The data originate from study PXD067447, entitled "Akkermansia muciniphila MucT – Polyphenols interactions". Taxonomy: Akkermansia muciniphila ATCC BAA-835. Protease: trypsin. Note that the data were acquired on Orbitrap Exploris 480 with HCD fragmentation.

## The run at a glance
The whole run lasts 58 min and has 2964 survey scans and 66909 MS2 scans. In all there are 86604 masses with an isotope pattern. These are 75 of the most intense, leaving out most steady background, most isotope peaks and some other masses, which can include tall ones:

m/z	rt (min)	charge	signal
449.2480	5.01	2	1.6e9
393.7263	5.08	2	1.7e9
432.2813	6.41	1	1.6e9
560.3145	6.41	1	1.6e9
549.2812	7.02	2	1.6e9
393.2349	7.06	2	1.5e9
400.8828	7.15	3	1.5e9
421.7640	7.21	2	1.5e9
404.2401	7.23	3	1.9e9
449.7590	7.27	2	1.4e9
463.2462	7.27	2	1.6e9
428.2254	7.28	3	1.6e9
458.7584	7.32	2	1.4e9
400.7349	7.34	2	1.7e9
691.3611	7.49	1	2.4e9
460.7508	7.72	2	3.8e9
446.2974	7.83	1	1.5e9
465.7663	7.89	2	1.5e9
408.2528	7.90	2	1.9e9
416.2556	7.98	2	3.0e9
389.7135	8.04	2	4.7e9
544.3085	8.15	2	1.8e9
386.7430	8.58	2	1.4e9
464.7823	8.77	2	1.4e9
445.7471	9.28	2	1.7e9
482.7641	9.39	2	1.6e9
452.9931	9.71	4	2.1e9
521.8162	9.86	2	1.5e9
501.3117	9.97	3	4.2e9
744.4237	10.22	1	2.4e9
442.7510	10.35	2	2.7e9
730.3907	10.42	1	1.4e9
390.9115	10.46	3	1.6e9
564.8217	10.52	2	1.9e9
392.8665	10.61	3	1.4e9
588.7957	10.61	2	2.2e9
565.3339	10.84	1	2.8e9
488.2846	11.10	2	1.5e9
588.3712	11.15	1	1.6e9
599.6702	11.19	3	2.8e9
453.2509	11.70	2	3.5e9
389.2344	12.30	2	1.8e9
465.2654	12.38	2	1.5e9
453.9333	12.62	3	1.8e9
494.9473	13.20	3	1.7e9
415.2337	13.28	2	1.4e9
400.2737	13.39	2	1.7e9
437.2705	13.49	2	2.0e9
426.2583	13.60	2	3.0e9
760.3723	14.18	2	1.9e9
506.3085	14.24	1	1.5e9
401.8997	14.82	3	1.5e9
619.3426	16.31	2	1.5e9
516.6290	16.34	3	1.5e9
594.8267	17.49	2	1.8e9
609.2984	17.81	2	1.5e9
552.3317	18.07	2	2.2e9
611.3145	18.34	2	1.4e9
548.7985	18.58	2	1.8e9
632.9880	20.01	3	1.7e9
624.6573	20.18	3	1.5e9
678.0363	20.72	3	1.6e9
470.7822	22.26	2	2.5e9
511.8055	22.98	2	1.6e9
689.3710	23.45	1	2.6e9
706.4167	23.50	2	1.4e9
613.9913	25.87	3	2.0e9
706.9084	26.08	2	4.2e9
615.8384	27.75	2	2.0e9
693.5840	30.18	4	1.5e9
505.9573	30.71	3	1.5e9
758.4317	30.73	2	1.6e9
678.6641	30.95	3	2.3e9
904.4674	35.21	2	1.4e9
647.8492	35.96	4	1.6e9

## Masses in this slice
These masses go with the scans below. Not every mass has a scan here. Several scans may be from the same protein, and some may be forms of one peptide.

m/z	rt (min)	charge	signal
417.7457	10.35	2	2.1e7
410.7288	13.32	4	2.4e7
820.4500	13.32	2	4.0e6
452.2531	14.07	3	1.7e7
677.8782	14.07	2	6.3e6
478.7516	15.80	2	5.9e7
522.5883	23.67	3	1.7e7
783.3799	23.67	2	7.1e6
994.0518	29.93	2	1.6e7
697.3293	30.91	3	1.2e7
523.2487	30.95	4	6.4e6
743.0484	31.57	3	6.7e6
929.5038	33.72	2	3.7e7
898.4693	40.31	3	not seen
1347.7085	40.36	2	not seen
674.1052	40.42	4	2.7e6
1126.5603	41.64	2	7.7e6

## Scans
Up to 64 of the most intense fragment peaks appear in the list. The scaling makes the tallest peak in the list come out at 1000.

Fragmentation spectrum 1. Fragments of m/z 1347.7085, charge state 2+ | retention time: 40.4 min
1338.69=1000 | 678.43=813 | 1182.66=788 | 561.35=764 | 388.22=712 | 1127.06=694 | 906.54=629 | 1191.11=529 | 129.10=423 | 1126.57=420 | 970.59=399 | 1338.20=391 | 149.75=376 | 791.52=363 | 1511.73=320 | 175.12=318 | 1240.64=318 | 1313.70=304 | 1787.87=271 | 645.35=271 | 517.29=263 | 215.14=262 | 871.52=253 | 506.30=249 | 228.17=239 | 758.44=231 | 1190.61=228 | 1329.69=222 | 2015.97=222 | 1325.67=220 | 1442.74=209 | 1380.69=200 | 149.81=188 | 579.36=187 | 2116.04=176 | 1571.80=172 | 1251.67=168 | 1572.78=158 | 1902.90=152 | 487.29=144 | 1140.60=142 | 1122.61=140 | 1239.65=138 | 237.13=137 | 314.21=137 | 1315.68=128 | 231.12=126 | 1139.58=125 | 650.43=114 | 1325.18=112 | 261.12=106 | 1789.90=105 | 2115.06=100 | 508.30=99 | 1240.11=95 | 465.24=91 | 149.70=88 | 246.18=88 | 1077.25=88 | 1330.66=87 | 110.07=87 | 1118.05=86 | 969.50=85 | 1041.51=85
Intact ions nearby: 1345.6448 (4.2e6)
Possible identities:
- TLVKHVLDSEEEMPDVLIQGWVR picked at isotope +1, 0.99
Source protein: Asparagine--tRNA ligase (asnS, B2UPZ1)
Ion assignments: 175.12 y1, 517.29 y4, 645.35 y5, 758.44 y6, 871.52 y7, 970.59 y8, 1182.66 y10, 1313.70 y11, 1442.74 y12, 1571.80 y13, 1787.87 y15, 1902.90 y16, 2015.97 y17, 2115.06 y18, 1126.57 y19²⁺, 1190.61 y20²⁺, 215.14 b2, 314.21 b3, 579.36 b5, 678.43 b6, 791.52 b7, 906.54 b8, 1122.61 b10, 1251.67 b11, 1380.69 b12, 1511.73 b13, 1118.05 y19-NH3²⁺, 561.35 b5-H2O, 650.43 a6, 1338.20 parent-H2O²⁺, 1338.69 parent-NH3²⁺, 228.17 internal-VK, 237.13 internal-HV, 465.24 internal-HVLD, 110.07 immonium H, 1191.11 y20²⁺ isotope

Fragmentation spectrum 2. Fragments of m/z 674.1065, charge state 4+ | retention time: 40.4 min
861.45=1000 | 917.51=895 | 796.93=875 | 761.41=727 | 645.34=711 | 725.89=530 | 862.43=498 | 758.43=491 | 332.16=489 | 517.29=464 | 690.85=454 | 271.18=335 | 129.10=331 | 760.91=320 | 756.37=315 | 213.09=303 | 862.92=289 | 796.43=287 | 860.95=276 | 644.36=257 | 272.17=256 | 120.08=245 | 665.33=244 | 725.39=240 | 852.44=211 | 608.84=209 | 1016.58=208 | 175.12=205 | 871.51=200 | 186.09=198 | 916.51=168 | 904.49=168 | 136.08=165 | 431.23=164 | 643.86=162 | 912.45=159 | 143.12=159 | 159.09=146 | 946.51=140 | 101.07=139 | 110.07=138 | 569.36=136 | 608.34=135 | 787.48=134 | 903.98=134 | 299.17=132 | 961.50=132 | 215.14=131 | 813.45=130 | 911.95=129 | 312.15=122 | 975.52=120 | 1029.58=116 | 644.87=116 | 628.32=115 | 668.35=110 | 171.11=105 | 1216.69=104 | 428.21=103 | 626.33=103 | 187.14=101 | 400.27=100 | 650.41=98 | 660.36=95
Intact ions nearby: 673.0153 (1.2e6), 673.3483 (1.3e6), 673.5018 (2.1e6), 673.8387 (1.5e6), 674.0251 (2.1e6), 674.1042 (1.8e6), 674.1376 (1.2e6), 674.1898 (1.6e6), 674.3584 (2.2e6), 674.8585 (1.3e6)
Possible identities:
- TLVKHVLDSEEEMPDVLIQGWVR, 0.90
Source protein: Asparagine--tRNA ligase (asnS, B2UPZ1)
Ion assignments: 175.12 y1, 517.29 y4, 645.34 y5, 758.43 y6, 871.51 y7, 215.14 b2, 626.33 b11²⁺, 690.85 b12²⁺, 756.37 b13²⁺, 911.95 b16²⁺, 628.32 y5-NH3, 187.14 a2, 312.15 internal-PDV, 101.07 immonium Q, 110.07 immonium H, 159.09 immonium W, 912.45 b16²⁺ isotope
Another precursor seems to contribute: AGGLEAAYAWIEHHLKPR (3+, m/z 673.69): 186.09 b3, 272.17 y2, 299.17 b4, 428.21 b5, 650.41 y5, 916.51 y7

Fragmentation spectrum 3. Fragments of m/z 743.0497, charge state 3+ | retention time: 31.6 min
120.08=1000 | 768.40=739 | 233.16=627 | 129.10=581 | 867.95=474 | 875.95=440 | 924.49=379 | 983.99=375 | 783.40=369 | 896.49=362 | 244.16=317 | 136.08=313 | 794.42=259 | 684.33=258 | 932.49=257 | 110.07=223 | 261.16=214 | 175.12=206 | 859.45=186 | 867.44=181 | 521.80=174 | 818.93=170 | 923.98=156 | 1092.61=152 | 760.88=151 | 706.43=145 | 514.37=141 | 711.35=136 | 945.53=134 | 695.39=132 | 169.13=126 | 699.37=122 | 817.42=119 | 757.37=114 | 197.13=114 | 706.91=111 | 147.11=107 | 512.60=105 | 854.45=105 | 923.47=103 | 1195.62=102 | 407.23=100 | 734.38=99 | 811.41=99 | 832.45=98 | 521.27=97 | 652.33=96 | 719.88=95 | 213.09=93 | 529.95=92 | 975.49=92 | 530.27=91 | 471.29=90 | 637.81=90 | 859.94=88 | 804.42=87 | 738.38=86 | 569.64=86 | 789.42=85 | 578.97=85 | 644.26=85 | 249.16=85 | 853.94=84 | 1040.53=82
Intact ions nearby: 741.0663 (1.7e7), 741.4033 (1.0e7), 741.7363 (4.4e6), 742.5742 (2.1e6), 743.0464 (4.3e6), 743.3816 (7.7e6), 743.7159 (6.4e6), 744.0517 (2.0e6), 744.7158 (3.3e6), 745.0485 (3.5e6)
Possible identities:
- FLTEEHFKCPVIVYNYPK, 0.99
Source protein: Asparagine--tRNA ligase (asnS, B2UPZ1)
Ion assignments: 147.11 y1, 244.16 y2, 407.23 y3, 521.27 y4, 684.33 y5, 783.40 y6, 896.49 y7, 1092.61 y9, 1195.62 y10, 804.42 y13²⁺, 983.99 y16²⁺, 1040.53 y17²⁺, 261.16 b2, 853.94 b14²⁺, 129.10 y1-H2O, 859.94 y14-H2O²⁺, 975.49 y16-NH3²⁺, 233.16 a2, 169.13 internal-PV-CO, 197.13 internal-PV, 110.07 immonium H, 120.08 immonium F, 136.08 immonium Y

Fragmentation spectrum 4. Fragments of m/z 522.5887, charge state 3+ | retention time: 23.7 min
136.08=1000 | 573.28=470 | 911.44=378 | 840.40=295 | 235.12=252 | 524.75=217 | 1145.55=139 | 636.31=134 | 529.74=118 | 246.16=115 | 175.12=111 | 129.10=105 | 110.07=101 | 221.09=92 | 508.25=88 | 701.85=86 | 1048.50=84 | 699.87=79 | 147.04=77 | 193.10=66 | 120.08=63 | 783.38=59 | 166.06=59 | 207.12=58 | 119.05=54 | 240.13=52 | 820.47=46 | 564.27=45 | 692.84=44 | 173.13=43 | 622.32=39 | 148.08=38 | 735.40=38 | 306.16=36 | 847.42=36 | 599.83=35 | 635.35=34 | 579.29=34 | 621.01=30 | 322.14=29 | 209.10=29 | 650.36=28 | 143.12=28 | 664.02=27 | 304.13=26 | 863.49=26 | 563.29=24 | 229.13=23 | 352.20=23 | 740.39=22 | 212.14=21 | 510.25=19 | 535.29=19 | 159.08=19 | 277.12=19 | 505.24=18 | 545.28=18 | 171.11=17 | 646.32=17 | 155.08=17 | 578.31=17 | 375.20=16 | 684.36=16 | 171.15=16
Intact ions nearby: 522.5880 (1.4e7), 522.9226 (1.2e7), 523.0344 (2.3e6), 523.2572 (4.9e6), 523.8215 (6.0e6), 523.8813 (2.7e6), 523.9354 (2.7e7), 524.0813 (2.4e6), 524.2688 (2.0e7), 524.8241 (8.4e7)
Possible identities:
- YGTVPHAGFGAGFER, 0.99
Source protein: Asparagine--tRNA ligase (asnS, B2UPZ1)
Ion assignments: 175.12 y1, 508.25 y4, 579.29 y5, 636.31 y6, 840.40 y8, 911.44 y9, 1048.50 y10, 524.75 y10²⁺, 1145.55 y11, 573.28 y11²⁺, 701.85 y14²⁺, 221.09 b2, 322.14 b3, 783.38 b8, 564.27 y11-H2O²⁺, 692.84 y14-H2O²⁺, 304.13 b3-H2O, 193.10 a2, 159.08 internal-GT, 207.12 internal-PH-CO, 209.10 internal-HA, 235.12 internal-PH, 277.12 internal-FE, 306.16 internal-PHA, 510.25 internal-PHAGF, 110.07 immonium H, 120.08 immonium F, 136.08 immonium Y

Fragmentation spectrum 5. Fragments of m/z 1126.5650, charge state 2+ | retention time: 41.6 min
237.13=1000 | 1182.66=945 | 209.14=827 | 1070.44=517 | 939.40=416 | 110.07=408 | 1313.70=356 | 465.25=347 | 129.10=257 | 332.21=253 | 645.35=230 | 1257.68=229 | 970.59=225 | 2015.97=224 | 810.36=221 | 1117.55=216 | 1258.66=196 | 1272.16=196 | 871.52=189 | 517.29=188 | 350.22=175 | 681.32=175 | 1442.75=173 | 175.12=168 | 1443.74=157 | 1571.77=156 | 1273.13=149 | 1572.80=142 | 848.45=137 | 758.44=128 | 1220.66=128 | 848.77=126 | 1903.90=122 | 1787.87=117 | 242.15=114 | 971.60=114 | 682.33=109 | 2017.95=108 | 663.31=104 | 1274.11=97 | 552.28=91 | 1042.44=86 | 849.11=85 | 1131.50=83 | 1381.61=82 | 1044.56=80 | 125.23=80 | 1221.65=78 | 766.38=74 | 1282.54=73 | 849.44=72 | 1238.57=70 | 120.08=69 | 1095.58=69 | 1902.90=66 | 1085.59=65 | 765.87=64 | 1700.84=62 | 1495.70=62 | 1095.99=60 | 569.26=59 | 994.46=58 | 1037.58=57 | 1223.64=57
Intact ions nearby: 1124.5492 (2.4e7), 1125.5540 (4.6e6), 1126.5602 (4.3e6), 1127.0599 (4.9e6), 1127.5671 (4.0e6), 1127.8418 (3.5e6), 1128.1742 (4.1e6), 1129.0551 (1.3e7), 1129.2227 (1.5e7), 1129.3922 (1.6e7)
Relative to scan 2, this peptide measures about 441.28 Da lighter. The peaks in common include scan 2's y1, y4, y5, y6 and y7.
Possible identities:
- HVLDSEEEMPDVLIQGWVR, 0.90
Source protein: Asparagine--tRNA ligase (asnS, B2UPZ1)
Ion assignments: 175.12 y1, 517.29 y4, 645.35 y5, 758.44 y6, 871.52 y7, 970.59 y8, 1182.66 y10, 1313.70 y11, 1442.75 y12, 1571.77 y13, 1700.84 y14, 1787.87 y15, 1902.90 y16, 2015.97 y17, 237.13 b2, 350.22 b3, 465.25 b4, 552.28 b5, 681.32 b6, 810.36 b7, 939.40 b8, 1070.44 b9, 1381.61 b12, 332.21 b3-H2O, 663.31 b6-H2O, 209.14 a2, 1117.55 parent-H2O²⁺, 242.15 internal-IQ, 110.07 immonium H, 1903.90 y16 isotope

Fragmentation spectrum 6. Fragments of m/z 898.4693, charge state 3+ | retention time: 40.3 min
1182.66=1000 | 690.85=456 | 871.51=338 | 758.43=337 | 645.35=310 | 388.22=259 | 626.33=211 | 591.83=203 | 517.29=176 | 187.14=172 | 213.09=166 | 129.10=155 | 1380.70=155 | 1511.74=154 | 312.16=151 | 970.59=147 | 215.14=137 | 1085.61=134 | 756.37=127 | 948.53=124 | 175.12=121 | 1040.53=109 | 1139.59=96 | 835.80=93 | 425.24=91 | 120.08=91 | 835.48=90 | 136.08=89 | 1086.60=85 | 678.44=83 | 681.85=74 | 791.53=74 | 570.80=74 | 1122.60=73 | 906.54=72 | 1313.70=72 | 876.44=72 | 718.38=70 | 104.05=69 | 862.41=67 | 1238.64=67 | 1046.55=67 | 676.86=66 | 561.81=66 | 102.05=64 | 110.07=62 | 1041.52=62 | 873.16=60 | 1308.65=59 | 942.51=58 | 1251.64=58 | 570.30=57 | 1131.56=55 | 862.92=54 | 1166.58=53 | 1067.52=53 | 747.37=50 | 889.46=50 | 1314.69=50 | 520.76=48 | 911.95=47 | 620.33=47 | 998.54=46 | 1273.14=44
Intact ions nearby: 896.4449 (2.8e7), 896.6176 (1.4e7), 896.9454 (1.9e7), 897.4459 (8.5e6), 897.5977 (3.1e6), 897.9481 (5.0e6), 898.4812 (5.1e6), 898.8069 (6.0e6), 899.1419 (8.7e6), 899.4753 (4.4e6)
The same neutral mass as scan 2, in a different charge state and at about the same time. Shared peaks include scan 2's b11²⁺, b12²⁺, b16²⁺, y1, y4, y5, y6 and y7.
Possible identities:
- TLVKHVLDSEEEMPDVLIQGWVR, 0.99
Source protein: Asparagine--tRNA ligase (asnS, B2UPZ1)
Ion assignments: 175.12 y1, 517.29 y4, 645.35 y5, 758.43 y6, 871.51 y7, 970.59 y8, 1085.61 y9, 1182.66 y10, 591.83 y10²⁺, 1313.70 y11, 215.14 b2, 906.54 b8, 561.81 b10²⁺, 626.33 b11²⁺, 1380.70 b12, 690.85 b12²⁺, 1511.74 b13, 862.41 b15²⁺, 911.95 b16²⁺, 681.85 b12-H2O²⁺, 747.37 b13-H2O²⁺, 187.14 a2, 213.09 internal-PD, 312.16 internal-PDV, 425.24 internal-PDVL, 102.05 immonium E, 104.05 immonium M, 110.07 immonium H

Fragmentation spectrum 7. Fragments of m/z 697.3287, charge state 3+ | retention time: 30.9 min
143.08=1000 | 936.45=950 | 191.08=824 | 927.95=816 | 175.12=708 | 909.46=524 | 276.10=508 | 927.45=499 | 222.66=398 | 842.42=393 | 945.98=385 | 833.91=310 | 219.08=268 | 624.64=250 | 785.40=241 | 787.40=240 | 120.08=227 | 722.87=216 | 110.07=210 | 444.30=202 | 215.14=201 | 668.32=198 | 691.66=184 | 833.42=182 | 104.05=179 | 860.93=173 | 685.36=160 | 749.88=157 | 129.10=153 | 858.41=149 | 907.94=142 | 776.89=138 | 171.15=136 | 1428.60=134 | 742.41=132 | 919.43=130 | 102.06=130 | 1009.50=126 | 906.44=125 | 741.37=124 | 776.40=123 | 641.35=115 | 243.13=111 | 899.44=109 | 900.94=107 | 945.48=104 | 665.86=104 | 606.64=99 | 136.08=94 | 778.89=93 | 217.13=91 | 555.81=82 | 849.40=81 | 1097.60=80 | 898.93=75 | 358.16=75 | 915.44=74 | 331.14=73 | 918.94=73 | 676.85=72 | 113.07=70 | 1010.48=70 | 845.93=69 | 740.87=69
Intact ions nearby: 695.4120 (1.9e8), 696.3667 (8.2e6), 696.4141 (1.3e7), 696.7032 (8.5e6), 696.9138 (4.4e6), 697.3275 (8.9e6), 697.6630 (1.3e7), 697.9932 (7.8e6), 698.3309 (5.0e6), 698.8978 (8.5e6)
Possible identities:
- SMGMNAEAYRWYADLRR, 0.99
Source protein: Asparagine--tRNA ligase (asnS, B2UPZ1)
Ion assignments: 175.12 y1, 444.30 y3, 222.66 y3²⁺, 685.36 y10²⁺, 749.88 y11²⁺, 785.40 y12²⁺, 842.42 y13²⁺, 907.94 y14²⁺, 936.45 y15²⁺, 624.64 y15³⁺, 668.32 y16³⁺, 219.08 b2, 276.10 b3, 776.40 y6-NH3, 676.85 y10-NH3²⁺, 740.87 y11-H2O²⁺, 741.37 y11-NH3²⁺, 776.89 y12-NH3²⁺, 833.42 y13-H2O²⁺, 833.91 y13-NH3²⁺, 898.93 y14-H2O²⁺, 899.44 y14-NH3²⁺, 927.45 y15-H2O²⁺, 927.95 y15-NH3²⁺, 191.08 a2, 691.66 parent-NH3³⁺, 102.06 immonium E, 104.05 immonium M, 136.08 immonium Y

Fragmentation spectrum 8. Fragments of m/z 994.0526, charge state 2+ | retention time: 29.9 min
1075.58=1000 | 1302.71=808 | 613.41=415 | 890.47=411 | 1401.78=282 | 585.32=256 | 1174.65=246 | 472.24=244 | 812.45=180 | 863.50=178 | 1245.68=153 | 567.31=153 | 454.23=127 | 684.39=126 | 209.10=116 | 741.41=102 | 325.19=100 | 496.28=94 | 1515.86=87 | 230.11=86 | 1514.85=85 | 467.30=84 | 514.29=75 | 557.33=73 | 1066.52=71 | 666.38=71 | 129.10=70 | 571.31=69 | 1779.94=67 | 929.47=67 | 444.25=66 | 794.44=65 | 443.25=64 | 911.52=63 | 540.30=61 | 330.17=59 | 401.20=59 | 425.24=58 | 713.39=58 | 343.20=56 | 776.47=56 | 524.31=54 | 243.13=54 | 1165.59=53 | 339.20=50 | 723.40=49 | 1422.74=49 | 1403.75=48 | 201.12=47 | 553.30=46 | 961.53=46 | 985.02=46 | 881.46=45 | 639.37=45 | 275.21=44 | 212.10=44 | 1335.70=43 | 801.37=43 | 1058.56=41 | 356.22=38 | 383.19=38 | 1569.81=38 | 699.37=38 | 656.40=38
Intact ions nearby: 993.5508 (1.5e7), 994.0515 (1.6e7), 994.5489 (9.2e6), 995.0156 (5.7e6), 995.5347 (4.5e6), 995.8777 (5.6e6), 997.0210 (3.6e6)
Possible identities:
- AASLELVGAVPDSYPLQKK picked at isotope +1, 0.99
Source protein: Asparagine--tRNA ligase (asnS, B2UPZ1)
Ion assignments: 275.21 y2, 613.41 y5, 776.47 y6, 863.50 y7, 1075.58 y9, 1174.65 y10, 1245.68 y11, 1302.71 y12, 1401.78 y13, 1514.85 y14, 230.11 b3, 343.20 b4, 472.24 b5, 585.32 b6, 684.39 b7, 741.41 b8, 812.45 b9, 911.52 b10, 129.10 y1-H2O, 212.10 b3-H2O, 325.19 b4-H2O, 454.23 b5-H2O, 567.31 b6-H2O, 666.38 b7-H2O, 723.40 b8-H2O, 794.44 b9-H2O, 444.25 a5, 557.33 a6, 656.40 a7, 201.12 internal-SL, 243.13 internal-LE, 339.20 internal-PLQ, 383.19 internal-AVPD, 401.20 internal-ASLE, 443.25 internal-SLEL, 467.30 internal-PLQK, 1515.86 y14 isotope

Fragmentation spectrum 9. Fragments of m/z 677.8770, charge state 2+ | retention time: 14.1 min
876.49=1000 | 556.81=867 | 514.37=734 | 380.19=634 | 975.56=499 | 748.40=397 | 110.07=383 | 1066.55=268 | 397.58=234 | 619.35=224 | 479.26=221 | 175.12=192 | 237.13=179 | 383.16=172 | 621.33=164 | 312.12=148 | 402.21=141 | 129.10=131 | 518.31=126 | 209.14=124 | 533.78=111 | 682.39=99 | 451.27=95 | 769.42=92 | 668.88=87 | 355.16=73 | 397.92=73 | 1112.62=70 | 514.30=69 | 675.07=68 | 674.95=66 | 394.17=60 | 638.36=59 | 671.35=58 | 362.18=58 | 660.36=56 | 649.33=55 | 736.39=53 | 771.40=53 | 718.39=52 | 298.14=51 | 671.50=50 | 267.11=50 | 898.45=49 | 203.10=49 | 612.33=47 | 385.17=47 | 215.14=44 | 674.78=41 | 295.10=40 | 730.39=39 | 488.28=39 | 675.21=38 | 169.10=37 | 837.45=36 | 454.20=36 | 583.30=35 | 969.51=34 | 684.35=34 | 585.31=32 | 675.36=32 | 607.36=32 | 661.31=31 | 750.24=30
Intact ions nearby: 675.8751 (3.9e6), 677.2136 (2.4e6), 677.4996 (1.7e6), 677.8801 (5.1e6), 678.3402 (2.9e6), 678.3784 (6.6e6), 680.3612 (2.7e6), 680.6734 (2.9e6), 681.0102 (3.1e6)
Possible identities:
- LEHVKETPFVR, 0.99
Source protein: Asparagine--tRNA ligase (asnS, B2UPZ1)
Ion assignments: 175.12 y1, 518.31 y4, 619.35 y5, 748.40 y6, 876.49 y7, 975.56 y8, 488.28 y8²⁺, 1112.62 y9, 556.81 y9²⁺, 621.33 y10²⁺, 380.19 b3, 479.26 b4, 607.36 b5, 736.39 b6, 837.45 b7, 730.39 y6-H2O, 612.33 y10-H2O²⁺, 362.18 b3-H2O, 718.39 b6-H2O, 215.14 a2, 451.27 a4, 668.88 parent-H2O²⁺, 209.14 internal-HV-CO, 237.13 internal-HV, 267.11 internal-EH, 110.07 immonium H

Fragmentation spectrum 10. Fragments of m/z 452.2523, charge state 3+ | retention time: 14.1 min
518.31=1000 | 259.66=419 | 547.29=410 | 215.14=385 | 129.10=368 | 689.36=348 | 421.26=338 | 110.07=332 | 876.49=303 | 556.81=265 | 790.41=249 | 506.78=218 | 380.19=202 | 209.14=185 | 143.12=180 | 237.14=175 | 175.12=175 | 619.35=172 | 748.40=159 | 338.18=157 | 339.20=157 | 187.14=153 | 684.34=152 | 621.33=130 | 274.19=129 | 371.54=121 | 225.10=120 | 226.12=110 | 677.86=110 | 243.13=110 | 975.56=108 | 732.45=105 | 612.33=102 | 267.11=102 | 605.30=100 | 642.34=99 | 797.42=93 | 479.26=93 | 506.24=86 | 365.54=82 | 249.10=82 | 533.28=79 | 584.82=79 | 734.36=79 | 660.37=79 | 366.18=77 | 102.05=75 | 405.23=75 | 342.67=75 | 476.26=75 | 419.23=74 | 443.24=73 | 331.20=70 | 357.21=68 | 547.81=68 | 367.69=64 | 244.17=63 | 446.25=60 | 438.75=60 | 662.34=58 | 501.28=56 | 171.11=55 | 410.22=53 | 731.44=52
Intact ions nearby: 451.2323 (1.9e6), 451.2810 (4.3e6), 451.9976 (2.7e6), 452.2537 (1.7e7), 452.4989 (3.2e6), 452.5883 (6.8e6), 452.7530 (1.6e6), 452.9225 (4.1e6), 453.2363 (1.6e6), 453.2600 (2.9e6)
Same neutral mass as scan 9, in a different charge state and at about the same time. Recurring here: scan 9's y1, y4, y5, y6, y7, y8, y9²⁺ and y10²⁺.
Possible identities:
- LEHVKETPFVR, 0.90
Source protein: Asparagine--tRNA ligase (asnS, B2UPZ1)
Ion assignments: 175.12 y1, 274.19 y2, 421.26 y3, 518.31 y4, 259.66 y4²⁺, 619.35 y5, 748.40 y6, 876.49 y7, 438.75 y7²⁺, 975.56 y8, 556.81 y9²⁺, 371.54 y9³⁺, 621.33 y10²⁺, 243.13 b2, 380.19 b3, 479.26 b4, 419.23 b7²⁺, 501.28 y4-NH3, 547.81 y9-H2O²⁺, 612.33 y10-H2O²⁺, 410.22 b7-H2O²⁺, 215.14 a2, 446.25 parent-H2O³⁺, 209.14 internal-HV-CO, 237.14 internal-HV, 249.10 internal-EH-H2O, 267.11 internal-EH, 339.20 internal-VKE-H2O, 357.21 internal-VKE, 366.18 internal-EHV, 102.05 immonium E, 110.07 immonium H

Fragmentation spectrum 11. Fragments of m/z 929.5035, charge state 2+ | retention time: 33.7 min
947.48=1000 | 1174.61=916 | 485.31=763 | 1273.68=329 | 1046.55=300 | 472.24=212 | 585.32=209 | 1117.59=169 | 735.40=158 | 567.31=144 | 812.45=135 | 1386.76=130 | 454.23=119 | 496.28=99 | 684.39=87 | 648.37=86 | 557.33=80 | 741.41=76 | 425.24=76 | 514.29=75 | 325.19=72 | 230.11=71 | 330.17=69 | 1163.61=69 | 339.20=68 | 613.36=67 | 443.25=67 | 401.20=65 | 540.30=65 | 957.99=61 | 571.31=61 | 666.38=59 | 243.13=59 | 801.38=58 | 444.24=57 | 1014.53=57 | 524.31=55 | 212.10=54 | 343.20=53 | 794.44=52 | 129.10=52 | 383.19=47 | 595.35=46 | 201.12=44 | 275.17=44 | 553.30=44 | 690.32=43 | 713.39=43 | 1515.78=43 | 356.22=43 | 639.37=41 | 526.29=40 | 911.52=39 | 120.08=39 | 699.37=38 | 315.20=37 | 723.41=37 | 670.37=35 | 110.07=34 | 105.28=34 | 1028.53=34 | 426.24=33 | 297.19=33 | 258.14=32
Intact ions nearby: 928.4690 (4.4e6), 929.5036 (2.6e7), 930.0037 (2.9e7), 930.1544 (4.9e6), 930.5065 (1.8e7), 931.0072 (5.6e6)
Possible identities:
- AASLELVGAVPDSYPLQK, 0.99
Source protein: Asparagine--tRNA ligase (asnS, B2UPZ1)
Ion assignments: 275.17 y2, 485.31 y4, 648.37 y5, 735.40 y6, 947.48 y8, 1046.55 y9, 1117.59 y10, 1174.61 y11, 1273.68 y12, 1386.76 y13, 230.11 b3, 343.20 b4, 472.24 b5, 585.32 b6, 684.39 b7, 741.41 b8, 812.45 b9, 911.52 b10, 129.10 y1-H2O, 258.14 y2-NH3, 212.10 b3-H2O, 325.19 b4-H2O, 454.23 b5-H2O, 567.31 b6-H2O, 666.38 b7-H2O, 723.41 b8-H2O, 794.44 b9-H2O, 315.20 a4, 444.24 a5, 557.33 a6, 201.12 internal-SL, 243.13 internal-LE, 330.17 internal-SLE, 339.20 internal-PLQ, 383.19 internal-AVPD, 401.20 internal-ASLE, 443.25 internal-SLEL

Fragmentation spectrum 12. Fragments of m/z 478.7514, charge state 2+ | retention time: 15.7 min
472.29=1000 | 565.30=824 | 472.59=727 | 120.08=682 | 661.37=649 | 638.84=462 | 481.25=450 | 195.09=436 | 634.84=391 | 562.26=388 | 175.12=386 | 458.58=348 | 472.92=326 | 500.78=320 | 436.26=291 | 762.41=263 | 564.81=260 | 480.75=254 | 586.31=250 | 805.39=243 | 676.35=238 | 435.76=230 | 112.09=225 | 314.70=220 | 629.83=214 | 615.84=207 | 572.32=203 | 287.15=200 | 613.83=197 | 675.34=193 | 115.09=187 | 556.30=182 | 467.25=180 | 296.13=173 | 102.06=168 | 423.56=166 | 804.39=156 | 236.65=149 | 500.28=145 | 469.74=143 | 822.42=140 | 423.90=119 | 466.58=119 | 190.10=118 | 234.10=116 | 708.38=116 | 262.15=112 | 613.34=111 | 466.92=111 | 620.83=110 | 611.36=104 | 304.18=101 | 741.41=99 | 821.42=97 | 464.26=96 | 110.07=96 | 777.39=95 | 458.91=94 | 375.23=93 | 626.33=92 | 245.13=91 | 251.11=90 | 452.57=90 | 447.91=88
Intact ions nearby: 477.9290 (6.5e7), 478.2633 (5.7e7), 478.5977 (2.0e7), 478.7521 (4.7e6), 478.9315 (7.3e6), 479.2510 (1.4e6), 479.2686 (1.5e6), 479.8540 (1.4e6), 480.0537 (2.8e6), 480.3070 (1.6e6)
Possible identities:
- GHTPEFLR, 0.85
- other, 0.15
Source protein: Asparagine--tRNA ligase (asnS, B2UPZ1)
Ion assignments: 175.12 y1, 661.37 y5, 762.41 y6, 195.09 b2, 296.13 b3, 469.74 parent-H2O²⁺, 102.06 immonium E, 110.07 immonium H, 112.09 immonium R-NH3, 120.08 immonium F
Another precursor seems to contribute: FREELERPLSR (3+, m/z 477.93): 262.15 y2, 304.18 b2, 375.23 y3, 472.29 y4, 562.26 b4, 675.34 b5

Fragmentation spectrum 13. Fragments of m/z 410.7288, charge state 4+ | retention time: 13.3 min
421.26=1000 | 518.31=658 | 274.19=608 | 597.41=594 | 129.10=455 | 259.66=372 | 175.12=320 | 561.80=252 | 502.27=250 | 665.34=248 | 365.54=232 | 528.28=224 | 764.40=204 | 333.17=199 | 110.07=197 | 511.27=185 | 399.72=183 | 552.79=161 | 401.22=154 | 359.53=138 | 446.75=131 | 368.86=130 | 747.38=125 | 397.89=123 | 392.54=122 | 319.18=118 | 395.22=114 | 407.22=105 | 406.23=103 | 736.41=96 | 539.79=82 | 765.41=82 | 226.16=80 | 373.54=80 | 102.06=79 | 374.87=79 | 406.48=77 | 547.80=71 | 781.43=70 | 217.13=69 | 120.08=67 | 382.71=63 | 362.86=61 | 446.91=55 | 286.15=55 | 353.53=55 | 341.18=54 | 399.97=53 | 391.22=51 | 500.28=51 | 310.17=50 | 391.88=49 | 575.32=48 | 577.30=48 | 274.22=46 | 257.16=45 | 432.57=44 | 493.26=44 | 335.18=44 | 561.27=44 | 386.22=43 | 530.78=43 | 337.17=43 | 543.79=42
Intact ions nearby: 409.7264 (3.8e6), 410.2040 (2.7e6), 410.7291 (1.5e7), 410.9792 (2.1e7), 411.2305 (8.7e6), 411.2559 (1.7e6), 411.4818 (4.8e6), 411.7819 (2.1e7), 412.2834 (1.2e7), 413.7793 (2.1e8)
Relative to scan 9, the neutral mass is about 285.15 Da heavier. Recurring here: scan 9's y1 and y4. Shifted by that mass: scan 9's b3 to 665.34 (b5 here).
Possible identities:
- ERLEHVKETPFVR, 0.99
Source protein: Asparagine--tRNA ligase (asnS, B2UPZ1)
Ion assignments: 175.12 y1, 274.19 y2, 421.26 y3, 518.31 y4, 259.66 y4²⁺, 286.15 b2, 528.28 b4, 665.34 b5, 333.17 b5²⁺, 382.71 b6²⁺, 446.75 b7²⁺, 511.27 b8²⁺, 341.18 b8³⁺, 561.80 b9²⁺, 374.87 b9³⁺, 407.22 b10³⁺, 257.16 y2-NH3, 747.38 b6-NH3, 502.27 b8-H2O²⁺, 552.79 b9-H2O²⁺, 102.06 a1, 500.28 a4, 406.23 parent-H2O⁴⁺, 110.07 immonium H, 120.08 immonium F, 406.48 parent-H2O⁴⁺ isotope

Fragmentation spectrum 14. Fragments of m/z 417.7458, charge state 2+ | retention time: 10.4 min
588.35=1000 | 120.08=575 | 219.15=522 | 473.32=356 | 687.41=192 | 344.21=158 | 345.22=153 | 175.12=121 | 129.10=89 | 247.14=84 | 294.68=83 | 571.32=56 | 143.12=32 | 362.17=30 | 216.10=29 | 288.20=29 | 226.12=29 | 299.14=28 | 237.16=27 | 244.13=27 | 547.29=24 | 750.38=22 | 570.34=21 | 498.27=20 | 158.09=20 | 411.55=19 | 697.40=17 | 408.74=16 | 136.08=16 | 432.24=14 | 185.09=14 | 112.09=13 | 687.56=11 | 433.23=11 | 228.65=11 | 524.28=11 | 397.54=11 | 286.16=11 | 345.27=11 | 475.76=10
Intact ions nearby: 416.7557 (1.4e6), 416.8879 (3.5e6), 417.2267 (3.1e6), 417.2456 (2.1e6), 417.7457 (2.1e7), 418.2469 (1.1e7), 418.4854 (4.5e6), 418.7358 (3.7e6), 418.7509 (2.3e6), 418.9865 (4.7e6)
Possible identities:
- FVDKGLR, 0.99
Source protein: Asparagine--tRNA ligase (asnS, B2UPZ1)
Ion assignments: 175.12 y1, 288.20 y2, 345.22 y3, 473.32 y4, 237.16 y4²⁺, 588.35 y5, 294.68 y5²⁺, 687.41 y6, 344.21 y6²⁺, 247.14 b2, 362.17 b3, 547.29 b5, 158.09 y1-NH3, 228.65 y4-NH3²⁺, 570.34 y5-H2O, 571.32 y5-NH3, 286.16 y5-NH3²⁺, 219.15 a2, 408.74 parent-H2O²⁺, 244.13 internal-DK, 112.09 immonium R-NH3, 120.08 immonium F

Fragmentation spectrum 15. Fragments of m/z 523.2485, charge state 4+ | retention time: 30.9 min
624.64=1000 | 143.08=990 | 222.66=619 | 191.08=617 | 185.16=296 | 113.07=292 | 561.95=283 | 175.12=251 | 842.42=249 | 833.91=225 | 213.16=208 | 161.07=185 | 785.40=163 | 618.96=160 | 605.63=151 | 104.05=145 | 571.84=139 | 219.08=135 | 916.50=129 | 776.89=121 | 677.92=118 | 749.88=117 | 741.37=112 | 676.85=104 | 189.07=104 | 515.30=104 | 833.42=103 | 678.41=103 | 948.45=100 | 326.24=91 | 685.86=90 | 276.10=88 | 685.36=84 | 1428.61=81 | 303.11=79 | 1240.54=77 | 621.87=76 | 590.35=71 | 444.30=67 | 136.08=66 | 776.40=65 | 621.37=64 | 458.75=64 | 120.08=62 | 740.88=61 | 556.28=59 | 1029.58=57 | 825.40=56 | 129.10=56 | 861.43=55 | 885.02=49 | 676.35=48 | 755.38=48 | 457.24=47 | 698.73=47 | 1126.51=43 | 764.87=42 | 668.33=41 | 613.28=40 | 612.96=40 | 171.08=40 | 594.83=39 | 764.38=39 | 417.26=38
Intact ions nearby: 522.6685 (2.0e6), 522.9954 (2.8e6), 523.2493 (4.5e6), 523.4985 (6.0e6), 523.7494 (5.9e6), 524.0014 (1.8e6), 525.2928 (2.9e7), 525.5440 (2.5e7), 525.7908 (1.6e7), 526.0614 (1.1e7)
The same neutral mass as scan 7, in a different charge state and at about the same time. The peaks in common include that scan's y1, y3, y3²⁺, y10²⁺, y11²⁺, y12²⁺, y13²⁺ and y15³⁺.
Possible identities:
- SMGMNAEAYRWYADLRR, 0.99
Source protein: Asparagine--tRNA ligase (asnS, B2UPZ1)
Ion assignments: 175.12 y1, 444.30 y3, 222.66 y3²⁺, 685.36 y10²⁺, 457.24 y10³⁺, 749.88 y11²⁺, 785.40 y12²⁺, 842.42 y13²⁺, 561.95 y13³⁺, 605.63 y14³⁺, 624.64 y15³⁺, 219.08 b2, 276.10 b3, 676.35 y10-H2O²⁺, 676.85 y10-NH3²⁺, 740.88 y11-H2O²⁺, 741.37 y11-NH3²⁺, 776.89 y12-NH3²⁺, 833.42 y13-H2O²⁺, 833.91 y13-NH3²⁺, 191.08 a2, 161.07 internal-MG-CO, 189.07 internal-MG, 303.11 internal-GMN, 104.05 immonium M, 136.08 immonium Y, 685.86 y10²⁺ isotope

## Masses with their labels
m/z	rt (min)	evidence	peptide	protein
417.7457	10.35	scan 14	FVDKGLR	asnS
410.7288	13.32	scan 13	ERLEHVKETPFVR	asnS
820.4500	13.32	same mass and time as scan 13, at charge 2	ERLEHVKETPFVR	asnS
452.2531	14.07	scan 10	LEHVKETPFVR	asnS
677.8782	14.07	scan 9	LEHVKETPFVR	asnS
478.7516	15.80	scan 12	GHTPEFLR	asnS
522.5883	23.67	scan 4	YGTVPHAGFGAGFER	asnS
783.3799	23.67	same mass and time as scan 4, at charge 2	YGTVPHAGFGAGFER	asnS
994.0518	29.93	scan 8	AASLELVGAVPDSYPLQKK picked at isotope +1	asnS
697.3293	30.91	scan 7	SMGMNAEAYRWYADLRR	asnS
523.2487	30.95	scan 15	SMGMNAEAYRWYADLRR	asnS
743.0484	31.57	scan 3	FLTEEHFKCPVIVYNYPK	asnS
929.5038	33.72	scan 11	AASLELVGAVPDSYPLQK	asnS
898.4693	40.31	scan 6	TLVKHVLDSEEEMPDVLIQGWVR	asnS
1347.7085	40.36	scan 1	TLVKHVLDSEEEMPDVLIQGWVR picked at isotope +1	asnS
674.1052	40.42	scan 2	TLVKHVLDSEEEMPDVLIQGWVR	asnS
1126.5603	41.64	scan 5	HVLDSEEEMPDVLIQGWVR	asnS

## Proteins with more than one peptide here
- Scans 1, 2, 3, 4, 5, 6, 7, 8, 9, 10, 11, 12, 13, 14 and 15: 11 peptides of Asparagine--tRNA ligase (asnS, B2UPZ1). These scans cover residues 5-27, 91-117, 281-300, 334-351 and 399-430 of its 456 residues.